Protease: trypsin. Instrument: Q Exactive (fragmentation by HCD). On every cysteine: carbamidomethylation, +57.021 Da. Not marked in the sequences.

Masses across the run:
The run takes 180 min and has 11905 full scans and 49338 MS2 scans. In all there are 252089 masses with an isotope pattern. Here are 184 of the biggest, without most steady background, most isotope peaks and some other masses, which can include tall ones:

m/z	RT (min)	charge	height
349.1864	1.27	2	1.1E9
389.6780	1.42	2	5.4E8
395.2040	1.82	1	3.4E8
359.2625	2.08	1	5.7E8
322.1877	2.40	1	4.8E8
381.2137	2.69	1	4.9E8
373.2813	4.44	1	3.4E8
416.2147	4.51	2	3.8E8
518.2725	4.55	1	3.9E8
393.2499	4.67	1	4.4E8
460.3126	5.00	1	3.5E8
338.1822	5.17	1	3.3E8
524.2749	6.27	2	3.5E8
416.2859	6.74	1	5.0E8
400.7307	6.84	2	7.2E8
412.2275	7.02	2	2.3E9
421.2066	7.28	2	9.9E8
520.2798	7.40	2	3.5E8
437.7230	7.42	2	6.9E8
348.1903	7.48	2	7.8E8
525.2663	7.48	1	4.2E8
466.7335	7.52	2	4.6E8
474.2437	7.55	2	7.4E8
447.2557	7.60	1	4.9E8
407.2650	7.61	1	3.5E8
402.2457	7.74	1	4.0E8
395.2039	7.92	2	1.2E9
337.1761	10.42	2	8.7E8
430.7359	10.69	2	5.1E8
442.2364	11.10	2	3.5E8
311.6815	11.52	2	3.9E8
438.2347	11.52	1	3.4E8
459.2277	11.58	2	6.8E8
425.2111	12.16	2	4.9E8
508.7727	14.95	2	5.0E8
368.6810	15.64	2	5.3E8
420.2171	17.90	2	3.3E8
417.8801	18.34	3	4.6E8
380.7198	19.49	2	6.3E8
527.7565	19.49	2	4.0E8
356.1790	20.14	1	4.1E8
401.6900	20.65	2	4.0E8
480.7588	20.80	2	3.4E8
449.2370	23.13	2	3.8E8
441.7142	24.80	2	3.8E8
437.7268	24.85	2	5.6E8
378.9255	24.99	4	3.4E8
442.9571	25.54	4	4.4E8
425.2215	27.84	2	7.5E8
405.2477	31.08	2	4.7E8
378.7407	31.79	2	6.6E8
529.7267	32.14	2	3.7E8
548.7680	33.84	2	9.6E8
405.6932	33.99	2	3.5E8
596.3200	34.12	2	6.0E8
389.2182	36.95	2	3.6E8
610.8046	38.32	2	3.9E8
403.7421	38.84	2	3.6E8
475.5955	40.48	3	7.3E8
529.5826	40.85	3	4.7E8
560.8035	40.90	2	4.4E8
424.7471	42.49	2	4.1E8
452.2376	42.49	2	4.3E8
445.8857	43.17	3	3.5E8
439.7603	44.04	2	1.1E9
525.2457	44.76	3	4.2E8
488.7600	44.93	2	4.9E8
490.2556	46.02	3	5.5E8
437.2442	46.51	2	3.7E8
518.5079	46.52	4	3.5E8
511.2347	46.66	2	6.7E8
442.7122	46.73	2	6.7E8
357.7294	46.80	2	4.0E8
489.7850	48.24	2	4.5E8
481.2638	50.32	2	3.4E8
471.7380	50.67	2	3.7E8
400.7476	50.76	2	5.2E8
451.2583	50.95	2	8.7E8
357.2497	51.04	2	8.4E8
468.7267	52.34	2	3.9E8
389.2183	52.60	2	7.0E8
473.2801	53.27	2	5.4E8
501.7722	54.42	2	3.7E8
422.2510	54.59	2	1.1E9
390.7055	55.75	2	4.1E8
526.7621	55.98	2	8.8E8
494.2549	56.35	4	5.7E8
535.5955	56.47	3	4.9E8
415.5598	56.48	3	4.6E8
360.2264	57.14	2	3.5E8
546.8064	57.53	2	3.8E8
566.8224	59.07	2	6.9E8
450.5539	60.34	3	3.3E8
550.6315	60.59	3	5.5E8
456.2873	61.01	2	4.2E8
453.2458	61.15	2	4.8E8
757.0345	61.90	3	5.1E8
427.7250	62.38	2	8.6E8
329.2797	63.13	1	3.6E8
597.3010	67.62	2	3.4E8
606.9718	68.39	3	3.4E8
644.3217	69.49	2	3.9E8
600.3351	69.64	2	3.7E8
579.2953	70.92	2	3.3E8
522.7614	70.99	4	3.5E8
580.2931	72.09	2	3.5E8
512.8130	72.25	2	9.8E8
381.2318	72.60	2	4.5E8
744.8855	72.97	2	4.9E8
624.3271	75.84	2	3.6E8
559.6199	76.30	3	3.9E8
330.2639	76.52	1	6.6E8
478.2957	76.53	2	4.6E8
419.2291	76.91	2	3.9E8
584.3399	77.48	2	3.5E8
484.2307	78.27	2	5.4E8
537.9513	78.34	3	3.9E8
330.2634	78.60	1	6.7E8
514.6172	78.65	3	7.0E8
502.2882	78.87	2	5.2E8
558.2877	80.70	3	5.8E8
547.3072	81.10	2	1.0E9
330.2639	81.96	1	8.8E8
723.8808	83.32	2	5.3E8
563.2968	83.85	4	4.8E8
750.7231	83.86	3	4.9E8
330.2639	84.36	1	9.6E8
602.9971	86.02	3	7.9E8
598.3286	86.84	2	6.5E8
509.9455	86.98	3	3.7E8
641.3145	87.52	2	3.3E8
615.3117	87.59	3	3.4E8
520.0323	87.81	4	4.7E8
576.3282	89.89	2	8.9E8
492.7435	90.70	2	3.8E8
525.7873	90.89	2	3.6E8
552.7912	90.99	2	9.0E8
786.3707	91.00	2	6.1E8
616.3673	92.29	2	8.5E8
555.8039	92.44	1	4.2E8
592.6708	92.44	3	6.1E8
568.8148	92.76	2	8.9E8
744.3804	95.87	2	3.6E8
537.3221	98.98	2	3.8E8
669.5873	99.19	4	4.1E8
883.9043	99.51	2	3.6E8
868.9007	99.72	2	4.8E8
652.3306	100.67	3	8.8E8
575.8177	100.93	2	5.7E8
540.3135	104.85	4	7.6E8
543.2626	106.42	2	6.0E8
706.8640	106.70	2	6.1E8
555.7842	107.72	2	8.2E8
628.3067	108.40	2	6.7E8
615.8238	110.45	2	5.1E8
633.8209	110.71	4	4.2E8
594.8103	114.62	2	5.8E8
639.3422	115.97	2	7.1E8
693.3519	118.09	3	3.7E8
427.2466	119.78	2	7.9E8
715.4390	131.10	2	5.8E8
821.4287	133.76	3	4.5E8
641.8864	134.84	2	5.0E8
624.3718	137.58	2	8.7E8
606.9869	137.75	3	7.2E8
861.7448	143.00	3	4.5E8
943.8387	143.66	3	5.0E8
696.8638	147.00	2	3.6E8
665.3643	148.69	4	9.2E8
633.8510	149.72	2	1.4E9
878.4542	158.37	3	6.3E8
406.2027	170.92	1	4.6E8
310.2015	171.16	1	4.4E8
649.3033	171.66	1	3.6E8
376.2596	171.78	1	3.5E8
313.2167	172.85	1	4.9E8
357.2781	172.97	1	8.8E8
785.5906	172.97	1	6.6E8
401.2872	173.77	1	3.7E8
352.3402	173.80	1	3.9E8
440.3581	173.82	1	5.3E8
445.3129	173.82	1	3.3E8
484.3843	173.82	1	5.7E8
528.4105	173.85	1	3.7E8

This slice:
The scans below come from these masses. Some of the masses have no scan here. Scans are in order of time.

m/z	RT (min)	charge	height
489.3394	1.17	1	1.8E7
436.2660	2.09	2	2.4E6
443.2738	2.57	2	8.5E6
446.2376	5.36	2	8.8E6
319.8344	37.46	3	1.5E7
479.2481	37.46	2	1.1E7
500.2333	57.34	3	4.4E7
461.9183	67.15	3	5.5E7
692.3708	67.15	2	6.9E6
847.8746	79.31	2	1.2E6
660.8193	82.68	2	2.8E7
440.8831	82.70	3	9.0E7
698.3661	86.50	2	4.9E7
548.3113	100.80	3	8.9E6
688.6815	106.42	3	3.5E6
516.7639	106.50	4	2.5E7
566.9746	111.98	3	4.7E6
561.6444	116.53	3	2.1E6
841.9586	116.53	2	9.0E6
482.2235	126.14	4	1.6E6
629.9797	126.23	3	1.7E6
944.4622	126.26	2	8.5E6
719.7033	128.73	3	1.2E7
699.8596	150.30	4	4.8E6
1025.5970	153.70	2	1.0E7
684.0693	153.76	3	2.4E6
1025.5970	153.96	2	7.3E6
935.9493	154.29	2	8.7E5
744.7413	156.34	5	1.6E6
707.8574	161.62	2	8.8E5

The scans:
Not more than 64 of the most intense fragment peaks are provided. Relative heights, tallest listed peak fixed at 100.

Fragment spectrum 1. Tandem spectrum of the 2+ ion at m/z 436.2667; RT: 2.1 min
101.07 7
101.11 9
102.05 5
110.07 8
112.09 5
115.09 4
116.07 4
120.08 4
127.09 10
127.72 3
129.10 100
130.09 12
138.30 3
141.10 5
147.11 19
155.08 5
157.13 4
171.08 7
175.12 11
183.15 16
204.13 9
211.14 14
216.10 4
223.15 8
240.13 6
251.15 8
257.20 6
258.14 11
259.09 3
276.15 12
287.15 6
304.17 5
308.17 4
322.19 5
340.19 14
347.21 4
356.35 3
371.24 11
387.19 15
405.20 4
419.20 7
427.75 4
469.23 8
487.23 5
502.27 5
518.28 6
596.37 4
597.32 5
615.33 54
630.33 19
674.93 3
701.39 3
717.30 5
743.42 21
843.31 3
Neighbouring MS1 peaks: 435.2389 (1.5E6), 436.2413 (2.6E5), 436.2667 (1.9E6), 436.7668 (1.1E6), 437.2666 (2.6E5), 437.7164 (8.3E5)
Plausible peptides:
#1 KKPLEEK, 0.99
Labelled peaks: 101.11 a1, 102.05 immonium E, 129.10 y1-H2O, 130.09 y1-NH3, 147.11 y1, 257.20 b2, 258.14 y2-H2O, 276.15 y2, 308.17 y5^2, 340.19 int PLE, 387.19 y3-H2O, 405.20 y3, 427.75 parent-NH3^2, 469.23 int PLEE, 518.28 y4, 596.37 b5, 597.32 y5-H2O, 615.33 y5, 743.42 y6

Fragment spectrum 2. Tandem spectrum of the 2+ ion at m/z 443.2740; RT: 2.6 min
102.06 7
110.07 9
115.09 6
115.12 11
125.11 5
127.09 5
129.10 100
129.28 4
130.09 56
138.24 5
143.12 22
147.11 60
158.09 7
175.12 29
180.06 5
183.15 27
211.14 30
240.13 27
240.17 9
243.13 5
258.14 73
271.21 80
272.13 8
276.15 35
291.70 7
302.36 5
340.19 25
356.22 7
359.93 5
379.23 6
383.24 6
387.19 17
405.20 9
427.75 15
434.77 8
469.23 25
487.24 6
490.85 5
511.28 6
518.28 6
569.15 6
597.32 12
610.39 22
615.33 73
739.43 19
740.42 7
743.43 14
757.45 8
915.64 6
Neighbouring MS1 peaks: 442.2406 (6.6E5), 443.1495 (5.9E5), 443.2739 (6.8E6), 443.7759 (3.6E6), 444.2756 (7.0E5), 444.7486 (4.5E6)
Against scan 1, this peptide measures about 14.01 Da heavier. The peaks in common include scan 1's y1, y2, y3, y4, y5 and y6. Shifted by that mass: scan 1's b2 to 271.21, b5 to 610.39.
Plausible peptides:
#1 K(+14.02)KPLEEK, 0.80
#2 KK(+14.02)PLEEK, 0.05
Labelled peaks (top candidate): 102.06 immonium E, 115.12 a1, 129.10 y1-H2O, 130.09 y1-NH3, 147.11 y1, 183.15 int PL-CO, 211.14 int PL, 243.13 int LE, 258.14 y2-H2O, 271.21 b2, 276.15 y2, 340.19 int PLE, 387.19 y3-H2O, 405.20 y3, 469.23 int PLEE, 518.28 y4, 597.32 y5-H2O, 610.39 b5, 615.33 y5, 739.43 b6, 743.43 y6

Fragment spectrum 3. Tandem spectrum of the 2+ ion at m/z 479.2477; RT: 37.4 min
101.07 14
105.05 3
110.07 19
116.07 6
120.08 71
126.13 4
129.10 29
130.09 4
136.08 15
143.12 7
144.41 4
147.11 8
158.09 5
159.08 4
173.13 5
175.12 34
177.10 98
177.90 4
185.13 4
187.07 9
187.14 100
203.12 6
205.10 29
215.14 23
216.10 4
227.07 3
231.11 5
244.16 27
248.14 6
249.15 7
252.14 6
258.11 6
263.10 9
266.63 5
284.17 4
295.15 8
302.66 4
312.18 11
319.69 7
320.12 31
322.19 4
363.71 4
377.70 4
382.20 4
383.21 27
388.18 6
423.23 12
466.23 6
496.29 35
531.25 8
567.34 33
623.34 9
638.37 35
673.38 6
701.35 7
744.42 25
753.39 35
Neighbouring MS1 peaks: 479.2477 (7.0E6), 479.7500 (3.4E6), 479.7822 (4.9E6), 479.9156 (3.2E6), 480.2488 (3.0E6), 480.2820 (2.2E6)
Plausible peptides:
#1 GFDAALAHR, 0.99
Labelled peaks: 110.07 immonium H, 120.08 immonium F, 158.09 y1-NH3, 159.08 int DA-CO, 175.12 y1, 177.10 a2, 185.13 int AL, 187.07 int DA, 205.10 b2, 258.11 int DAA, 263.10 int FD, 284.17 y5^2, 295.15 y2-NH3, 312.18 y2, 319.69 y6^2, 320.12 b3, 322.19 int LAH, 383.21 y3, 496.29 y4, 567.34 y5, 638.37 y6, 753.39 y7

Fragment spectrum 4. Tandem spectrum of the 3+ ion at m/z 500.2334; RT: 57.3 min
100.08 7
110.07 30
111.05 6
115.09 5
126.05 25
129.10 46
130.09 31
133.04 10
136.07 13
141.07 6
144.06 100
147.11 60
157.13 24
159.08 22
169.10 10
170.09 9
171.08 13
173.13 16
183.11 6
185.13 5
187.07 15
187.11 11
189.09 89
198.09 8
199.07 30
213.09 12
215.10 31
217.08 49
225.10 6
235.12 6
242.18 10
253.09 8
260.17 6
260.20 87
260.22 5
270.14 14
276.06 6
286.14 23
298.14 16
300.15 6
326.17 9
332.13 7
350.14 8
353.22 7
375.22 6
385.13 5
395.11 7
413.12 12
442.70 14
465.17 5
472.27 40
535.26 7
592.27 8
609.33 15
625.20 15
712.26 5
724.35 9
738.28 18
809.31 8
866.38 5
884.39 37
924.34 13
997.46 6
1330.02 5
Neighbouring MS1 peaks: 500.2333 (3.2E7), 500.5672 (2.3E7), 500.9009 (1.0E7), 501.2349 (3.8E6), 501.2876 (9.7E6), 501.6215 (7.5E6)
Plausible peptides:
#1 DTVDAICDHPDIK, 0.99
Labelled peaks: 110.07 immonium H, 129.10 y1-H2O, 130.09 y1-NH3, 133.04 immonium C(cam), 147.11 y1, 157.13 int AI-CO, 159.08 int DA-CO, 185.13 int AI, 187.07 int DA, 187.11 int VD-CO, 189.09 a2, 199.07 b2-H2O, 213.09 int PD, 215.10 int VD, 217.08 b2, 225.10 int DH-CO, 235.12 int HP, 242.18 y2-H2O, 253.09 int DH, 260.20 y2, 276.06 int CD, 286.14 int VDA, 298.14 b3-H2O, 300.15 int DAI, 326.17 int PDI, 350.14 int DHP, 375.22 y3, 413.12 int CDH, 442.70 y7^2, 465.17 int DHPD, 472.27 y4, 592.27 y10^2, 609.33 y5, 724.35 y6, 866.38 y7-H2O, 884.39 y7, 997.46 y8

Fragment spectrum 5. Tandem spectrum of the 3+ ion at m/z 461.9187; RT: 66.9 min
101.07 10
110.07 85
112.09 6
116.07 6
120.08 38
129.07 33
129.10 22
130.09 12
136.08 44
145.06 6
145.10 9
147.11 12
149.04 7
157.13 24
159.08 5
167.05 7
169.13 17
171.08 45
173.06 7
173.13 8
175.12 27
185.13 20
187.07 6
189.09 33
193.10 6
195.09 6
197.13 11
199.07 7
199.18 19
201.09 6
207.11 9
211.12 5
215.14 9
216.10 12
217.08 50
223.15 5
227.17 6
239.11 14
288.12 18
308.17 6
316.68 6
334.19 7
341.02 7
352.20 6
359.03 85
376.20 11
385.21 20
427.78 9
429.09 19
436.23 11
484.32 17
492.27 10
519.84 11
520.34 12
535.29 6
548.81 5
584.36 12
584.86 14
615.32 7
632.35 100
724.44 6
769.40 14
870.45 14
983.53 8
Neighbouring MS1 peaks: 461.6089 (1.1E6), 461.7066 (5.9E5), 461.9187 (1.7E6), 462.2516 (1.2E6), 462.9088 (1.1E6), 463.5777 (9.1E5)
Plausible peptides:
#1 TDAILTHPVFNR, 0.99
Labelled peaks: 110.07 immonium H, 112.09 immonium R-NH3, 120.08 immonium F, 157.13 int AI-CO, 159.08 int DA-CO, 169.13 int PV-CO, 175.12 y1, 185.13 int AI, 187.07 int DA, 189.09 a2, 197.13 int PV, 199.07 b2-H2O, 199.18 int IL-CO, 211.12 int TH-CO, 215.14 int LT, 217.08 b2, 227.17 int IL, 239.11 int TH, 288.12 b3, 316.68 y5^2, 334.19 int HPV, 352.20 int LTH, 385.21 y6^2, 436.23 y3, 492.27 y8^2, 535.29 y4, 548.81 y9^2, 615.32 y5-NH3, 632.35 y5, 769.40 y6, 870.45 y7, 983.53 y8

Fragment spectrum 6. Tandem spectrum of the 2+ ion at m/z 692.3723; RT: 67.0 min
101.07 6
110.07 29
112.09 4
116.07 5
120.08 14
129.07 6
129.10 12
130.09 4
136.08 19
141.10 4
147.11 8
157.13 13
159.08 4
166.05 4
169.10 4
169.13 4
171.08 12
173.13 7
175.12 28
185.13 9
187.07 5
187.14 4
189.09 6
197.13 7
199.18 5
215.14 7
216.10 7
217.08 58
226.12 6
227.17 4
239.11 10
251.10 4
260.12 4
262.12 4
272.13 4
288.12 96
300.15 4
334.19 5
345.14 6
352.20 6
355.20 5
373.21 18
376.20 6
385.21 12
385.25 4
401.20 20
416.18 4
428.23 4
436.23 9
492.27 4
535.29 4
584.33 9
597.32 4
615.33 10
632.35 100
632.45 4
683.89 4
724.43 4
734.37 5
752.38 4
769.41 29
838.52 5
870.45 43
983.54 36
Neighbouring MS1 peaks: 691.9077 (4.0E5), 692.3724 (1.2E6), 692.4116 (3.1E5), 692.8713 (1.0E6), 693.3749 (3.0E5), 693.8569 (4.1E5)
Same neutral mass as scan 5, in a different charge state and at about the same time. Shared peaks include scan 5's y3, y4, y5, y6, y6^2, y7, y8 and y8^2.
Plausible peptides:
#1 TDAILTHPVFNR, 0.99
Labelled peaks: 110.07 immonium H, 112.09 immonium R-NH3, 120.08 immonium F, 157.13 int AI-CO, 159.08 int DA-CO, 169.13 int PV-CO, 175.12 y1, 185.13 int AI, 187.07 int DA, 187.14 int LT-CO, 189.09 a2, 197.13 int PV, 199.18 int IL-CO, 215.14 int LT, 217.08 b2, 227.17 int IL, 239.11 int TH, 260.12 a3, 262.12 int FN, 272.13 y2-NH3, 288.12 b3, 300.15 int DAI, 334.19 int HPV, 352.20 int LTH, 373.21 a4, 385.21 y6^2, 401.20 b4, 436.23 y3, 492.27 y8^2, 535.29 y4, 584.33 y10^2, 597.32 b6-H2O, 615.33 b6, 632.35 y5, 734.37 b7-H2O, 752.38 b7, 769.41 y6, 870.45 y7, 983.54 y8

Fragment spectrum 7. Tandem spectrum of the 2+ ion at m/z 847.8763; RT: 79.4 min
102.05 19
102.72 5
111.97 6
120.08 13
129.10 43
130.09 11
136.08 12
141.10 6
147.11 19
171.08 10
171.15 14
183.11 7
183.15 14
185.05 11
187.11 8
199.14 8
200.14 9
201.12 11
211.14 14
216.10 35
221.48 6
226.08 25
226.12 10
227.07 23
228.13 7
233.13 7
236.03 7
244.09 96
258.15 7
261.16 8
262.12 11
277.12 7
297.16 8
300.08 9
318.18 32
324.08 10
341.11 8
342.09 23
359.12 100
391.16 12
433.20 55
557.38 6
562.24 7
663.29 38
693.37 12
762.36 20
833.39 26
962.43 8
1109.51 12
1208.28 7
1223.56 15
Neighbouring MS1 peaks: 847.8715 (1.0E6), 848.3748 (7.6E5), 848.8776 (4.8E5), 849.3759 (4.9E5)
Plausible peptides:
#1 NEDINFEAVTEN(+0.98)GNK, 0.99
Labelled peaks: 102.05 immonium E, 120.08 immonium F, 129.10 y1-H2O, 130.09 y1-NH3, 147.11 y1, 183.11 int VT-H2O, 200.14 int IN-CO, 201.12 int VT, 216.10 a2, 226.08 b2-H2O, 227.07 b2-NH3, 228.13 int IN, 244.09 b2, 261.16 y2, 262.12 int NF, 277.12 int FE, 318.18 y3, 341.11 b3-H2O, 342.09 b3-NH3, 359.12 b3, 391.16 int NFE, 433.20 y4, 562.24 y5, 663.29 y6, 762.36 y7, 833.39 y8, 962.43 y9, 1109.51 y10, 1223.56 y11

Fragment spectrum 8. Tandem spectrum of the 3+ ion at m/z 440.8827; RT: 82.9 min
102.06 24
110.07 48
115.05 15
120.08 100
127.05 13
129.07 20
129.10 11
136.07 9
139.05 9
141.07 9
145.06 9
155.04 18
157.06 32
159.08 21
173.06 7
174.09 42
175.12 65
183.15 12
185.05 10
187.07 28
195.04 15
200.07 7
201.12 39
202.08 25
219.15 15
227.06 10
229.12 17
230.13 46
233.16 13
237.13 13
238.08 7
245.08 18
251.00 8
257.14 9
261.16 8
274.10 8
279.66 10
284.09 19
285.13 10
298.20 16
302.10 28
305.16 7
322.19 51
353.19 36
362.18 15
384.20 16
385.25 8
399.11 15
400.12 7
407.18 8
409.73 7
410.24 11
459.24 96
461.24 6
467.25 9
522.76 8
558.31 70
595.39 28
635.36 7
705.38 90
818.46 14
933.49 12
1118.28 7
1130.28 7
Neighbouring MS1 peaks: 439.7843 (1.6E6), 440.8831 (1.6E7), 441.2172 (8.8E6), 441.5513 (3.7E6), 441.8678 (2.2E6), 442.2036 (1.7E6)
Plausible peptides:
#1 NSGEDIFVHFR, 0.99
Labelled peaks: 102.06 immonium E, 110.07 immonium H, 120.08 immonium F, 127.05 int SG-H2O, 145.06 int SG, 159.08 int GE-CO, 174.09 a2, 175.12 y1, 185.05 b2-NH3, 187.07 int GE, 201.12 int DI-CO, 202.08 b2, 227.06 int ED-H2O, 229.12 int DI, 230.13 y3^2, 233.16 int IF-CO, 237.13 int VH, 245.08 int ED, 257.14 int HF-CO, 261.16 int IF, 274.10 int SGE, 279.66 y4^2, 284.09 int GED-H2O, 285.13 int HF, 302.10 int GED, 305.16 y2-NH3, 322.19 y2, 353.19 y5^2, 384.20 int FVH, 409.73 y6^2, 459.24 y3, 467.25 y7^2, 522.76 y8-H2O^2, 558.31 y4, 705.38 y5, 818.46 y6, 933.49 y7

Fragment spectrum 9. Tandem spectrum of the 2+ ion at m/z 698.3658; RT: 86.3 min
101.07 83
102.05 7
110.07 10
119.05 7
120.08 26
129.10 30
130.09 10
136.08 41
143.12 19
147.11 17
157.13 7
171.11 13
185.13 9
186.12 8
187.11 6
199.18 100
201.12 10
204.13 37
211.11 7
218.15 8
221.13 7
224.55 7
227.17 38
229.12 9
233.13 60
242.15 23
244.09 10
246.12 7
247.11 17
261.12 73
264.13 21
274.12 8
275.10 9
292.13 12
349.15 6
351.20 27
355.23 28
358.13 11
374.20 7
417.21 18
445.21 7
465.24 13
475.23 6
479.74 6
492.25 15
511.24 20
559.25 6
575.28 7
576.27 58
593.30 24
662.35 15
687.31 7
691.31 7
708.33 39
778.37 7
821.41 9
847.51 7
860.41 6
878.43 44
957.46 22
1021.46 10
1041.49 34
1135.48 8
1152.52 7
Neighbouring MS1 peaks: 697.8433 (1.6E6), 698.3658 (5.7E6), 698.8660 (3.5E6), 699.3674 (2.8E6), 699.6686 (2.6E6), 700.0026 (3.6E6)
Plausible peptides: unidentified

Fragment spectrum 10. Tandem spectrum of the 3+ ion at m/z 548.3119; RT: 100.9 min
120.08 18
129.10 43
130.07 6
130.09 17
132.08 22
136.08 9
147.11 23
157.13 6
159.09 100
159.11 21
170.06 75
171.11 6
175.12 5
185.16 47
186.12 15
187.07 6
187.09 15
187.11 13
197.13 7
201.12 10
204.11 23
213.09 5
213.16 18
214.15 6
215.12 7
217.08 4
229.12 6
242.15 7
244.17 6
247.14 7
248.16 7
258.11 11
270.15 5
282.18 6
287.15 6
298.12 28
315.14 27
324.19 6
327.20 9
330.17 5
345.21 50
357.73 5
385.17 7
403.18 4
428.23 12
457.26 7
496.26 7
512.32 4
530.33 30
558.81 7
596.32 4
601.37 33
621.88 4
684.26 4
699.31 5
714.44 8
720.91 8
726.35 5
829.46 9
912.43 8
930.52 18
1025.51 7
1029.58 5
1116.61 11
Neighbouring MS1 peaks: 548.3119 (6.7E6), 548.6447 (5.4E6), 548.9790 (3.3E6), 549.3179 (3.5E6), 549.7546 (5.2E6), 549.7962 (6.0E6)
Plausible peptides:
#1 WQLVSVTDLAGKPTK, 0.99
Labelled peaks: 129.10 y1-H2O, 130.09 y1-NH3, 147.11 y1, 159.09 immonium W, 159.11 int VS-CO, 185.16 int LV-CO, 186.12 int GK, 187.11 int VS, 201.12 int VT, 213.16 int LV, 214.15 int QL-CO, 217.08 int TD, 229.12 int DL, 242.15 int QL, 248.16 y2, 287.15 a2, 298.12 b2-NH3, 315.14 b2, 327.20 y3-H2O, 330.17 int TDL, 345.21 y3, 357.73 y7^2, 403.18 int SVTD, 428.23 b3, 457.26 y9-NH3^2, 512.32 y5-H2O, 530.33 y5, 558.81 y11^2, 596.32 b5-H2O, 601.37 y6, 714.44 y7, 829.46 y8, 912.43 b8-NH3, 930.52 y9, 1029.58 y10, 1116.61 y11

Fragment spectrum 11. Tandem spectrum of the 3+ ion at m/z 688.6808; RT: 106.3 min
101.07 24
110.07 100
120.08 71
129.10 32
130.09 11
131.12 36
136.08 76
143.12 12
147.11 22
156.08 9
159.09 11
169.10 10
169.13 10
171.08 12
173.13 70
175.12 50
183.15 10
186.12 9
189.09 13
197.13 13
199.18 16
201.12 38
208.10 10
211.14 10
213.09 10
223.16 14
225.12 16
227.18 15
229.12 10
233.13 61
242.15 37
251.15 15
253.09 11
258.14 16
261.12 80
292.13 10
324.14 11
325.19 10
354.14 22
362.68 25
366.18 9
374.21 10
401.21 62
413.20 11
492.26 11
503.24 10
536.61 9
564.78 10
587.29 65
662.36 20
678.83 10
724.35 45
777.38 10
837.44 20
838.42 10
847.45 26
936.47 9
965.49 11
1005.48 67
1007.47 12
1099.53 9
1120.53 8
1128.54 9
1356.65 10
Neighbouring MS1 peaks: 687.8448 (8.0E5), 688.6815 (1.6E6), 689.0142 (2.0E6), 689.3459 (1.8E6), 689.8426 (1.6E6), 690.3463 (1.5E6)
Plausible peptides:
#1 LQTDHIDIYQLHWPER, 0.99
Labelled peaks: 101.07 immonium Q, 110.07 immonium H, 136.08 immonium Y, 159.09 immonium W, 175.12 y1, 225.12 b2-NH3, 242.15 b2, 325.19 b3-H2O, 354.14 int TDH, 362.68 y5^2, 366.18 int DHI, 401.21 y3, 564.78 y8^2, 587.29 y4, 678.83 y10^2, 724.35 y5, 837.44 y6, 936.47 b8, 965.49 y7, 1099.53 b9, 1128.54 y8, 1356.65 y10

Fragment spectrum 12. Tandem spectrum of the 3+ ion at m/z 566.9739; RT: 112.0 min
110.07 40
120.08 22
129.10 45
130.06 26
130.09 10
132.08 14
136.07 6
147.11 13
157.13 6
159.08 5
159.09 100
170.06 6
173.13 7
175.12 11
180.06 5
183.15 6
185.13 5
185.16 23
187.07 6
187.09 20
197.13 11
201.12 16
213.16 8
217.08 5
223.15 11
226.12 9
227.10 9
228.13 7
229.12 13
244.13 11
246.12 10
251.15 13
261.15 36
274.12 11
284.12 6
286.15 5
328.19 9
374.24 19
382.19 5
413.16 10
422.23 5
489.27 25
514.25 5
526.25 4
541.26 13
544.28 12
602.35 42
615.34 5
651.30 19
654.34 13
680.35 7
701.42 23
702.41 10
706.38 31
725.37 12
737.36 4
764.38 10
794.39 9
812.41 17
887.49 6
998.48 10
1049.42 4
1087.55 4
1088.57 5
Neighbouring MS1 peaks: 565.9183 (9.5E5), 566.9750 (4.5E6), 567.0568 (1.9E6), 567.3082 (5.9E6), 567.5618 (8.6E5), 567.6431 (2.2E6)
Plausible peptides:
#1 KPEGEIASWVLDINK, 0.99
Labelled peaks: 129.10 y1-H2O, 130.09 y1-NH3, 147.11 y1, 159.09 immonium W, 244.13 y2-NH3, 261.15 y2, 284.12 int PEG, 328.19 int VLD, 374.24 y3, 413.16 int PEGE, 489.27 y4, 526.25 int PEGEI, 541.26 b5, 602.35 y5, 654.34 b6, 701.42 y6, 725.37 b7, 794.39 b8-H2O, 812.41 b8, 887.49 y7, 998.48 b9

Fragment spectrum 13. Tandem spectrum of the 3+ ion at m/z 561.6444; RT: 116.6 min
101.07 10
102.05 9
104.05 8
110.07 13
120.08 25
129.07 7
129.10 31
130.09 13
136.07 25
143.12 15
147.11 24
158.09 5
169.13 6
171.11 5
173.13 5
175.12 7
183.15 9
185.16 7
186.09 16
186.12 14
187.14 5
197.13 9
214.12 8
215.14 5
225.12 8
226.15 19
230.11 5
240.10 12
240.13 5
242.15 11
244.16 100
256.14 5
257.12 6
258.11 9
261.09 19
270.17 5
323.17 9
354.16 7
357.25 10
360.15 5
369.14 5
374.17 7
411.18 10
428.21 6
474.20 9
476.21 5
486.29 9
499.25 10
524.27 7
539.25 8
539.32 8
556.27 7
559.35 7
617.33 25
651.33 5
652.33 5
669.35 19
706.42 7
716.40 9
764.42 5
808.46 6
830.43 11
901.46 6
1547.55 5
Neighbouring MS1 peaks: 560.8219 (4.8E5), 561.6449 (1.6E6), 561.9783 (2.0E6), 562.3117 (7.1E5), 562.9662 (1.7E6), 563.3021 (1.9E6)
Plausible peptides:
#1 IQQELGLANVMEIPK, 0.98
Labelled peaks: 101.07 immonium Q, 102.05 immonium E, 104.05 immonium M, 129.10 y1-H2O, 130.09 y1-NH3, 147.11 y1, 225.12 b2-NH3, 226.15 y2-H2O, 242.15 b2, 244.16 y2, 357.25 y3, 360.15 int VME, 374.17 int MEI, 428.21 int QELG, 486.29 y4, 499.25 b4, 617.33 y5, 651.33 b6-H2O, 652.33 b6-NH3, 669.35 b6, 716.40 y6, 764.42 b7-H2O, 830.43 y7, 901.46 y8

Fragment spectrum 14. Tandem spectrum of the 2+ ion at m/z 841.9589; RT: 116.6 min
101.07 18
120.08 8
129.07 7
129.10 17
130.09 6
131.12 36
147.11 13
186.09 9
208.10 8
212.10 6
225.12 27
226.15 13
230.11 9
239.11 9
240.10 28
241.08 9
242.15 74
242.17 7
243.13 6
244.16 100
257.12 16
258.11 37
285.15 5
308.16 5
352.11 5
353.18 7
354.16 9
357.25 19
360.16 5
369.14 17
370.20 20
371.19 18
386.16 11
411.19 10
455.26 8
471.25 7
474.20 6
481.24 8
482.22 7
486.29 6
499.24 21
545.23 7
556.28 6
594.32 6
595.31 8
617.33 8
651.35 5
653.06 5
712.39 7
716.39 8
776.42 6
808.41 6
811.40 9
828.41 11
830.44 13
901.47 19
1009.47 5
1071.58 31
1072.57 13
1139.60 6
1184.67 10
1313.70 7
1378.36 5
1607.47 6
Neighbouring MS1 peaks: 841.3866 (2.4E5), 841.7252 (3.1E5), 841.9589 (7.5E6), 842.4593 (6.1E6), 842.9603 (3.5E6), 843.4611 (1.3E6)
Same neutral mass as scan 13, in a different charge state and at about the same time. Shared peaks include that scan's y1, y2, y3, y4, y5, y6, y7 and y8.
Plausible peptides:
#1 IQQELGLANVMEIPK, 0.99
Labelled peaks: 101.07 immonium Q, 129.10 y1-H2O, 130.09 y1-NH3, 147.11 y1, 186.09 int AN, 225.12 b2-NH3, 226.15 y2-H2O, 230.11 int QE-CO, 240.10 int QE-H2O, 242.15 b2, 243.13 int EL, 244.16 y2, 257.12 int QQ, 258.11 int QE, 285.15 int ANV, 353.18 b3-NH3, 357.25 y3, 360.16 int VME, 370.20 b3, 371.19 int QEL, 386.16 int QQE, 471.25 a4, 481.24 b4-H2O, 482.22 b4-NH3, 486.29 y4, 499.24 b4, 594.32 b5-H2O, 595.31 b5-NH3, 617.33 y5, 651.35 b6-H2O, 712.39 y13-H2O^2, 716.39 y6, 776.42 y14-H2O^2, 830.44 y7, 901.47 y8, 1071.58 y10, 1184.67 y11, 1313.70 y12

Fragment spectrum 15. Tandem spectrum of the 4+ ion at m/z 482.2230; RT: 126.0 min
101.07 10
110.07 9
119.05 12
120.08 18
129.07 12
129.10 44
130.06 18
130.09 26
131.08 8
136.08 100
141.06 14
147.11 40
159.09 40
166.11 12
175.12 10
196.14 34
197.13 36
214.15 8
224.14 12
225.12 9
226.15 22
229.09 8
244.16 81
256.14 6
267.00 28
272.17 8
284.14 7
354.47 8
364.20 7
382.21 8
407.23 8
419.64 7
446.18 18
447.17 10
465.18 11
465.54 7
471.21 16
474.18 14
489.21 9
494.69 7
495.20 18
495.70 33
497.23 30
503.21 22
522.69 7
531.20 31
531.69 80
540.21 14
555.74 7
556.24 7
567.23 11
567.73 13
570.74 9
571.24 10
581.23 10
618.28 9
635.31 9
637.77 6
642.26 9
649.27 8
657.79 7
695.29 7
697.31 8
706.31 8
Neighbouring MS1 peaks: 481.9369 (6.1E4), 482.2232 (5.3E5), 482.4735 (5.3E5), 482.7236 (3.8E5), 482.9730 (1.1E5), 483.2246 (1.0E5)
Plausible peptides:
#1 QLGTDPWQDVLNNYPK and a calcium ion in place of two protons (+37.947 Da), position not fixed by the fragments, 0.40
Labelled peaks: 101.07 a1, 129.10 y1-H2O, 130.09 y1-NH3, 136.08 immonium Y, 147.11 y1, 159.09 immonium W, 214.15 a2, 224.14 b2-H2O, 225.12 b2-NH3, 226.15 y2-H2O, 244.16 y2, 382.21 b4-H2O, 407.23 y3, 489.21 int NNYP, 497.23 b5-H2O, 555.74 y9-H2O^2, 556.24 y9-NH3^2, 618.28 y5-NH3, 635.31 y5, 649.27 y10-NH3^2, 657.79 y10^2, 697.31 y11-H2O^2, 706.31 y11^2

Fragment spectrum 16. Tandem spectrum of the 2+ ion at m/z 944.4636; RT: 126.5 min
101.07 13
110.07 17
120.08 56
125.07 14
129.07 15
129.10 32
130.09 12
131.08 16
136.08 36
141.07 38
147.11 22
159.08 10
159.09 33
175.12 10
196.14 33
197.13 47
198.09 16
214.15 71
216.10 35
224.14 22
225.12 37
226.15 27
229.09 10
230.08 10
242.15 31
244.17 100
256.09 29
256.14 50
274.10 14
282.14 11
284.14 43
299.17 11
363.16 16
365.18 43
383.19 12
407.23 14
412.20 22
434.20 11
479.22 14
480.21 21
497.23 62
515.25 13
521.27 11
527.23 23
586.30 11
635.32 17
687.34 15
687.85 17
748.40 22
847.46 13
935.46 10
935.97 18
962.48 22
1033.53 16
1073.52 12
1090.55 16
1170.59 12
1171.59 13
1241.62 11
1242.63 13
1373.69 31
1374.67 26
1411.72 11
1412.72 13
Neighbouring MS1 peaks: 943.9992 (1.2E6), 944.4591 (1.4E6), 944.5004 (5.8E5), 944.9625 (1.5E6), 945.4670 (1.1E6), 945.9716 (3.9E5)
Plausible peptides:
#1 QLGTDPWQDVLNNYPK, 0.99
Labelled peaks: 101.07 a1, 129.10 y1-H2O, 130.09 y1-NH3, 131.08 int GT-CO, 136.08 immonium Y, 141.07 int GT-H2O, 147.11 y1, 159.08 int GT, 159.09 immonium W, 214.15 a2, 224.14 b2-H2O, 225.12 b2-NH3, 226.15 y2-H2O, 229.09 int NN, 242.15 b2, 244.17 y2, 256.09 int GTD-H2O, 256.14 int PW-CO, 274.10 int GTD, 282.14 b3-NH3, 284.14 int PW, 299.17 b3, 383.19 b4-NH3, 407.23 y3, 412.20 int PWQ, 497.23 b5-H2O, 515.25 b5, 521.27 y4, 527.23 int DPWQ, 635.32 y5, 687.34 y11^2, 687.85 y11^2 M+1, 748.40 y6, 847.46 y7, 935.46 parent-H2O^2, 962.48 y8, 1073.52 y9-NH3, 1090.55 y9, 1373.69 y11

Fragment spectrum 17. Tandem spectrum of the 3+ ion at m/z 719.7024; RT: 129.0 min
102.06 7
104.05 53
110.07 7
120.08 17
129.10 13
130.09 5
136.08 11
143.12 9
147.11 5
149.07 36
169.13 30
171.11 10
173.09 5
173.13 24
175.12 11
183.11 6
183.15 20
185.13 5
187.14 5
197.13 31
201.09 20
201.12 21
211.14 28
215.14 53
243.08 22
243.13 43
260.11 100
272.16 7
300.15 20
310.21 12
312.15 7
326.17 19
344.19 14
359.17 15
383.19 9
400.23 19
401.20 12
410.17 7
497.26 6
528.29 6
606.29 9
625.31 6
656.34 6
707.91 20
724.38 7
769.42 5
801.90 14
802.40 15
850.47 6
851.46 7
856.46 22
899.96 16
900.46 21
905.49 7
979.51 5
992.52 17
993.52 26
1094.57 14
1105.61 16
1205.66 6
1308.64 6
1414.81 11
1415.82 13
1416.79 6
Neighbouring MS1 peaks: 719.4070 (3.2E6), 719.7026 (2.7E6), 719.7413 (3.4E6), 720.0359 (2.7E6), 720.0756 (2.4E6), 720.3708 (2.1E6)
Plausible peptides:
#1 MQVPVFFDVTHSLQQPGAR, 0.99
Labelled peaks: 104.05 immonium M, 110.07 immonium H, 120.08 immonium F, 175.12 y1, 243.08 b2-NH3, 260.11 b2, 344.19 int PVF, 359.17 b3, 400.23 y4, 410.17 int FFD, 497.26 y9^2, 528.29 y5, 656.34 y6, 769.42 y7, 801.90 y14^2, 802.40 y14^2 M+1, 856.46 y8, 899.96 y16^2, 900.46 y16^2 M+1, 993.52 y9, 1094.57 y10, 1308.64 y12

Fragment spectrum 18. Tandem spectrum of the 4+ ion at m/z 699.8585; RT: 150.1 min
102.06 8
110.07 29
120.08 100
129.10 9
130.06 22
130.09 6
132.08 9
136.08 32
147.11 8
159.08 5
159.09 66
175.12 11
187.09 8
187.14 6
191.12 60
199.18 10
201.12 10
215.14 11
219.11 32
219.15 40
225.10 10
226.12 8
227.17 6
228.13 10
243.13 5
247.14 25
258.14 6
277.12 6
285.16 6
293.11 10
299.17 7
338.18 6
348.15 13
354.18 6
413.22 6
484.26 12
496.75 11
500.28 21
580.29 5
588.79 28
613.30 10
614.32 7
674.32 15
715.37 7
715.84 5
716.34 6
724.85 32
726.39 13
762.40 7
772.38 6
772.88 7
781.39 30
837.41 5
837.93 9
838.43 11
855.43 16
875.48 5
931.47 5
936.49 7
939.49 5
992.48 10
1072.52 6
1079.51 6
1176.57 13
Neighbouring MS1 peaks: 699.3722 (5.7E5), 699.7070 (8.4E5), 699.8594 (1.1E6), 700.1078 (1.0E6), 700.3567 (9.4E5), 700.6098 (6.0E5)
Plausible peptides:
#1 FVVQGLYEWLLTGNPSHEIEAHTR, 0.99
Labelled peaks: 102.06 immonium E, 110.07 immonium H, 120.08 immonium F, 136.08 immonium Y, 159.08 int TG, 159.09 immonium W, 175.12 y1, 187.14 int LT-CO, 199.18 int LL-CO, 215.14 int LT, 219.15 a2, 225.10 int SH, 227.17 int LL, 228.13 int VQ, 243.13 int EI, 247.14 b2, 285.16 int VQG, 293.11 int YE, 299.17 int QGL, 413.22 y3, 484.26 y4, 496.75 y8^2, 588.79 y10^2, 613.30 y5, 674.32 y12^2, 715.84 y13-H2O^2, 716.34 y13-NH3^2, 724.85 y13^2, 726.39 y6, 772.38 y14-H2O^2, 772.88 y14-NH3^2, 781.39 y14^2, 837.41 y7-H2O, 837.93 y15^2, 838.43 y15^2 M+1, 855.43 y7, 936.49 b8, 992.48 y8, 1079.51 y9, 1176.57 y10

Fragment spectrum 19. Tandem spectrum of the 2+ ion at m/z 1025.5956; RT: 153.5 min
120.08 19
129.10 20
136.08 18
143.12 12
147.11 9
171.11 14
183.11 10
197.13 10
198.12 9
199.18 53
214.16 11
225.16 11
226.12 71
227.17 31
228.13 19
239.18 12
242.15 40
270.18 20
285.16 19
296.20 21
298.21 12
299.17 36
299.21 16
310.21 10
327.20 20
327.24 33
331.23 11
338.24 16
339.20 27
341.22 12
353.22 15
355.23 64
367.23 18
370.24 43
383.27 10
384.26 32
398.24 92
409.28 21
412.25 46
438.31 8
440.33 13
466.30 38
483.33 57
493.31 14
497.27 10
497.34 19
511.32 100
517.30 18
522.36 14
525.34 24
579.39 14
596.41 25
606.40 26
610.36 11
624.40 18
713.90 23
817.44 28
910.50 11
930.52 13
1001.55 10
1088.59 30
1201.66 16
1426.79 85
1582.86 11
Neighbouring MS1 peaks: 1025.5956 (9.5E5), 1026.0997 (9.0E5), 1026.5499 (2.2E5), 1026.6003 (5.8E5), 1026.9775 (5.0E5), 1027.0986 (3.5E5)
Plausible peptides:
#1 IIAGIGVPQISAISNVADALK, 0.99
Labelled peaks: 129.10 y1-H2O, 147.11 y1, 199.18 a2, 227.17 b2, 228.13 int GIG, 242.15 int IAG, 270.18 int IGV, 285.16 int NVA, 298.21 b3, 299.17 int AGIG, 327.20 int GIGV, 327.24 a4, 331.23 y3, 339.20 int PQI, 355.23 b4, 367.23 int IGVP, 497.27 int PQISA, 497.34 a6, 517.30 y5, 525.34 b6, 596.41 a7, 606.40 b7-H2O, 610.36 int PQISAI, 624.40 b7, 713.90 y14^2, 817.44 y8, 930.52 y9, 1001.55 y10, 1088.59 y11, 1201.66 y12, 1426.79 y14, 1582.86 y16

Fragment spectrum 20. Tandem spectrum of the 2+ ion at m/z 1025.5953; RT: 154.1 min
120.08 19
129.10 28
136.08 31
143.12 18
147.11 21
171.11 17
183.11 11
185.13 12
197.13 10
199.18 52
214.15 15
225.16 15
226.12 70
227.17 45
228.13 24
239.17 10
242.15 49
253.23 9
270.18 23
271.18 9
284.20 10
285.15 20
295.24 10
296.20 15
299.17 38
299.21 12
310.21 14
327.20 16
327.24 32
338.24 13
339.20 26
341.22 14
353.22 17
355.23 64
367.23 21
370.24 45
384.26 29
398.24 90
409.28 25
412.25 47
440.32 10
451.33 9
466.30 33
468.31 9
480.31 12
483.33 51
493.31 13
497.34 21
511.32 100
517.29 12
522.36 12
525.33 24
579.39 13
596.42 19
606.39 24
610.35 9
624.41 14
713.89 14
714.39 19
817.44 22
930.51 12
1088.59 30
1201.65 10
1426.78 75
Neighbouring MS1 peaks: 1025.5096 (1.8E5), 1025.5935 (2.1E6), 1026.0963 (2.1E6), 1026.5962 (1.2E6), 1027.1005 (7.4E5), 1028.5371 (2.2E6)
Same precursor as scan 19. Recurring here: scan 19's b7, y1, y5, y8, y9, y11, y14 and y14^2.
Plausible peptides:
#1 IIAGIGVPQISAISNVADALK, 0.99
Labelled peaks: 129.10 y1-H2O, 147.11 y1, 199.18 a2, 227.17 b2, 228.13 int GIG, 242.15 int IAG, 270.18 int IGV, 285.15 int NVA, 299.17 int AGIG, 327.20 int GIGV, 327.24 a4, 339.20 int PQI, 355.23 b4, 367.23 int IGVP, 440.32 a5, 468.31 b5, 497.34 a6, 517.29 y5, 525.33 b6, 606.39 b7-H2O, 610.35 int PQISAI, 624.41 b7, 713.89 y14^2, 714.39 y14^2 M+1, 817.44 y8, 930.51 y9, 1088.59 y11, 1426.78 y14

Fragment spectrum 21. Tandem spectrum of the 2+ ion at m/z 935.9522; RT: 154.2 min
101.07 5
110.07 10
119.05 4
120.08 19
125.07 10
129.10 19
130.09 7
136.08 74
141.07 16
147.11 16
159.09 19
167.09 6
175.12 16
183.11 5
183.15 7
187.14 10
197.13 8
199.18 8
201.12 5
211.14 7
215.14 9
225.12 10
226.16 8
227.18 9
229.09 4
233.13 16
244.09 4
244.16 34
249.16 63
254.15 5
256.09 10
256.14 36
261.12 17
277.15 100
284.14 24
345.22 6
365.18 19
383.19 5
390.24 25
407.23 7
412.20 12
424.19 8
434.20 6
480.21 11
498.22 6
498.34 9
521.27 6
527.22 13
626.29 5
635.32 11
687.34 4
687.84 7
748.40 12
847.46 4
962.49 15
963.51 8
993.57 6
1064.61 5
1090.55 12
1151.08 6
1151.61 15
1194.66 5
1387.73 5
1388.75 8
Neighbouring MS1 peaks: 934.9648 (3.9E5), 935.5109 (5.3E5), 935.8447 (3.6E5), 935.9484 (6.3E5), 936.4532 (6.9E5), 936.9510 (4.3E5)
Relative to scan 16, this peptide measures about 17.02 Da lighter. The peaks in common include scan 16's y3, y4, y5, y6, y7, y8, y9 and y11^2. Moved by the same mass: scan 16's b2 to 225.12, b5 to 498.22.
Plausible peptides:
#1 (-17.03)-QLGTDPWQDVLNNYPK, 0.99
Labelled peaks: 101.07 immonium Q, 129.10 y1-H2O, 130.09 y1-NH3, 136.08 immonium Y, 147.11 y1, 159.09 immonium W, 197.13 a2, 225.12 b2, 226.16 y2-H2O, 244.16 y2, 254.15 a3, 365.18 b4-H2O, 383.19 b4, 407.23 y3, 412.20 int PWQ, 480.21 b5-H2O, 498.22 b5, 521.27 y4, 527.22 int DPWQ, 626.29 int PWQDV, 635.32 y5, 687.34 y11^2, 687.84 y11^2 M+1, 748.40 y6, 847.46 y7, 962.49 y8, 1090.55 y9

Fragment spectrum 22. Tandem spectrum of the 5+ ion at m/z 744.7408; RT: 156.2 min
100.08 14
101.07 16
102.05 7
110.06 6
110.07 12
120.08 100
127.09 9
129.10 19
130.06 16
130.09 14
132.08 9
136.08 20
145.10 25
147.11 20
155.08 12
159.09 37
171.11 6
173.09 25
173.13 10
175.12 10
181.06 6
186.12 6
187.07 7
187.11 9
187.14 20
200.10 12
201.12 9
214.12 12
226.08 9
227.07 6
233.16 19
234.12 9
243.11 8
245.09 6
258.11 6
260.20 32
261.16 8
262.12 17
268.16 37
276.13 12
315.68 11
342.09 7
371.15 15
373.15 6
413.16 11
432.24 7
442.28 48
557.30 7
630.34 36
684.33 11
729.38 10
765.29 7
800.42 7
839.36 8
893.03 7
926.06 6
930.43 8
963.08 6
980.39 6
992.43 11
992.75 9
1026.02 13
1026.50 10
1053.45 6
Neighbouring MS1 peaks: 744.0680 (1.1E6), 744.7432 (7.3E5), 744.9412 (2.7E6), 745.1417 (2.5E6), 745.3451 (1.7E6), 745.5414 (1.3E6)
Plausible peptides: unknown

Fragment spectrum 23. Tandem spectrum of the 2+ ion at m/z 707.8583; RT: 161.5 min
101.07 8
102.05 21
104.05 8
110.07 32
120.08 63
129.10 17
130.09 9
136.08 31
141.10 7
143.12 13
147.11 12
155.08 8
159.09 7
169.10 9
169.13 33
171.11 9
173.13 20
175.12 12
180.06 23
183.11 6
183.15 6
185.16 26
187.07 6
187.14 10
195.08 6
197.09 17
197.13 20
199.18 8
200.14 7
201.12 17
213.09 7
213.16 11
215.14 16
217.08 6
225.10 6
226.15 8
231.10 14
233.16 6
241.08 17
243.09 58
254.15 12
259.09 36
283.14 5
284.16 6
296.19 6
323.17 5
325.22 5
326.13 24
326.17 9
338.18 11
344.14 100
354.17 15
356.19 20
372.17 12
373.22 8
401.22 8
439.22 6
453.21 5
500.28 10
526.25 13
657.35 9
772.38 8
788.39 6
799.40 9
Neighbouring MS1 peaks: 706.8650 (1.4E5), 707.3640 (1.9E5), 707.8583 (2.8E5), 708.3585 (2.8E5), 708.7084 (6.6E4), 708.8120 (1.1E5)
Plausible peptides: none found

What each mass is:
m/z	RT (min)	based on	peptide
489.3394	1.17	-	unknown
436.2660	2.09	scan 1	KKPLEEK
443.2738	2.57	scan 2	K(+14.02)KPLEEK (site uncertain)
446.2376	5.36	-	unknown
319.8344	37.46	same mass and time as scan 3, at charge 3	GFDAALAHR
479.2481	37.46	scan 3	GFDAALAHR
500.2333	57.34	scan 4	DTVDAICDHPDIK
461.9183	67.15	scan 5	TDAILTHPVFNR
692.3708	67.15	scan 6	TDAILTHPVFNR
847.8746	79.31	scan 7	NEDINFEAVTEN(+0.98)GNK
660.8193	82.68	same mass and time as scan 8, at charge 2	NSGEDIFVHFR
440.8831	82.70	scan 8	NSGEDIFVHFR
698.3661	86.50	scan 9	unknown
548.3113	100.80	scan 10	WQLVSVTDLAGKPTK
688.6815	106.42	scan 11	LQTDHIDIYQLHWPER
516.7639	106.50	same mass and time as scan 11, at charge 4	LQTDHIDIYQLHWPER
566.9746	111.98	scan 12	KPEGEIASWVLDINK
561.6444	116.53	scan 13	IQQELGLANVMEIPK
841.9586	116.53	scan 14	IQQELGLANVMEIPK
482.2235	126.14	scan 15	QLGTDPWQDVLNNYPK and a calcium ion in place of two protons (+37.947 Da), position not fixed by the fragments (only a guess)
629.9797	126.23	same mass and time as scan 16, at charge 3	QLGTDPWQDVLNNYPK
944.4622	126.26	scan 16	QLGTDPWQDVLNNYPK
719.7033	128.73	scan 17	MQVPVFFDVTHSLQQPGAR
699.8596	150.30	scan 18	FVVQGLYEWLLTGNPSHEIEAHTR
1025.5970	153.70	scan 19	IIAGIGVPQISAISNVADALK
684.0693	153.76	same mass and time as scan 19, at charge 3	IIAGIGVPQISAISNVADALK
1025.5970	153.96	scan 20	IIAGIGVPQISAISNVADALK
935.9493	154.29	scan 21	(-17.03)-QLGTDPWQDVLNNYPK
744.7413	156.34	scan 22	unknown
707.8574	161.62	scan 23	unknown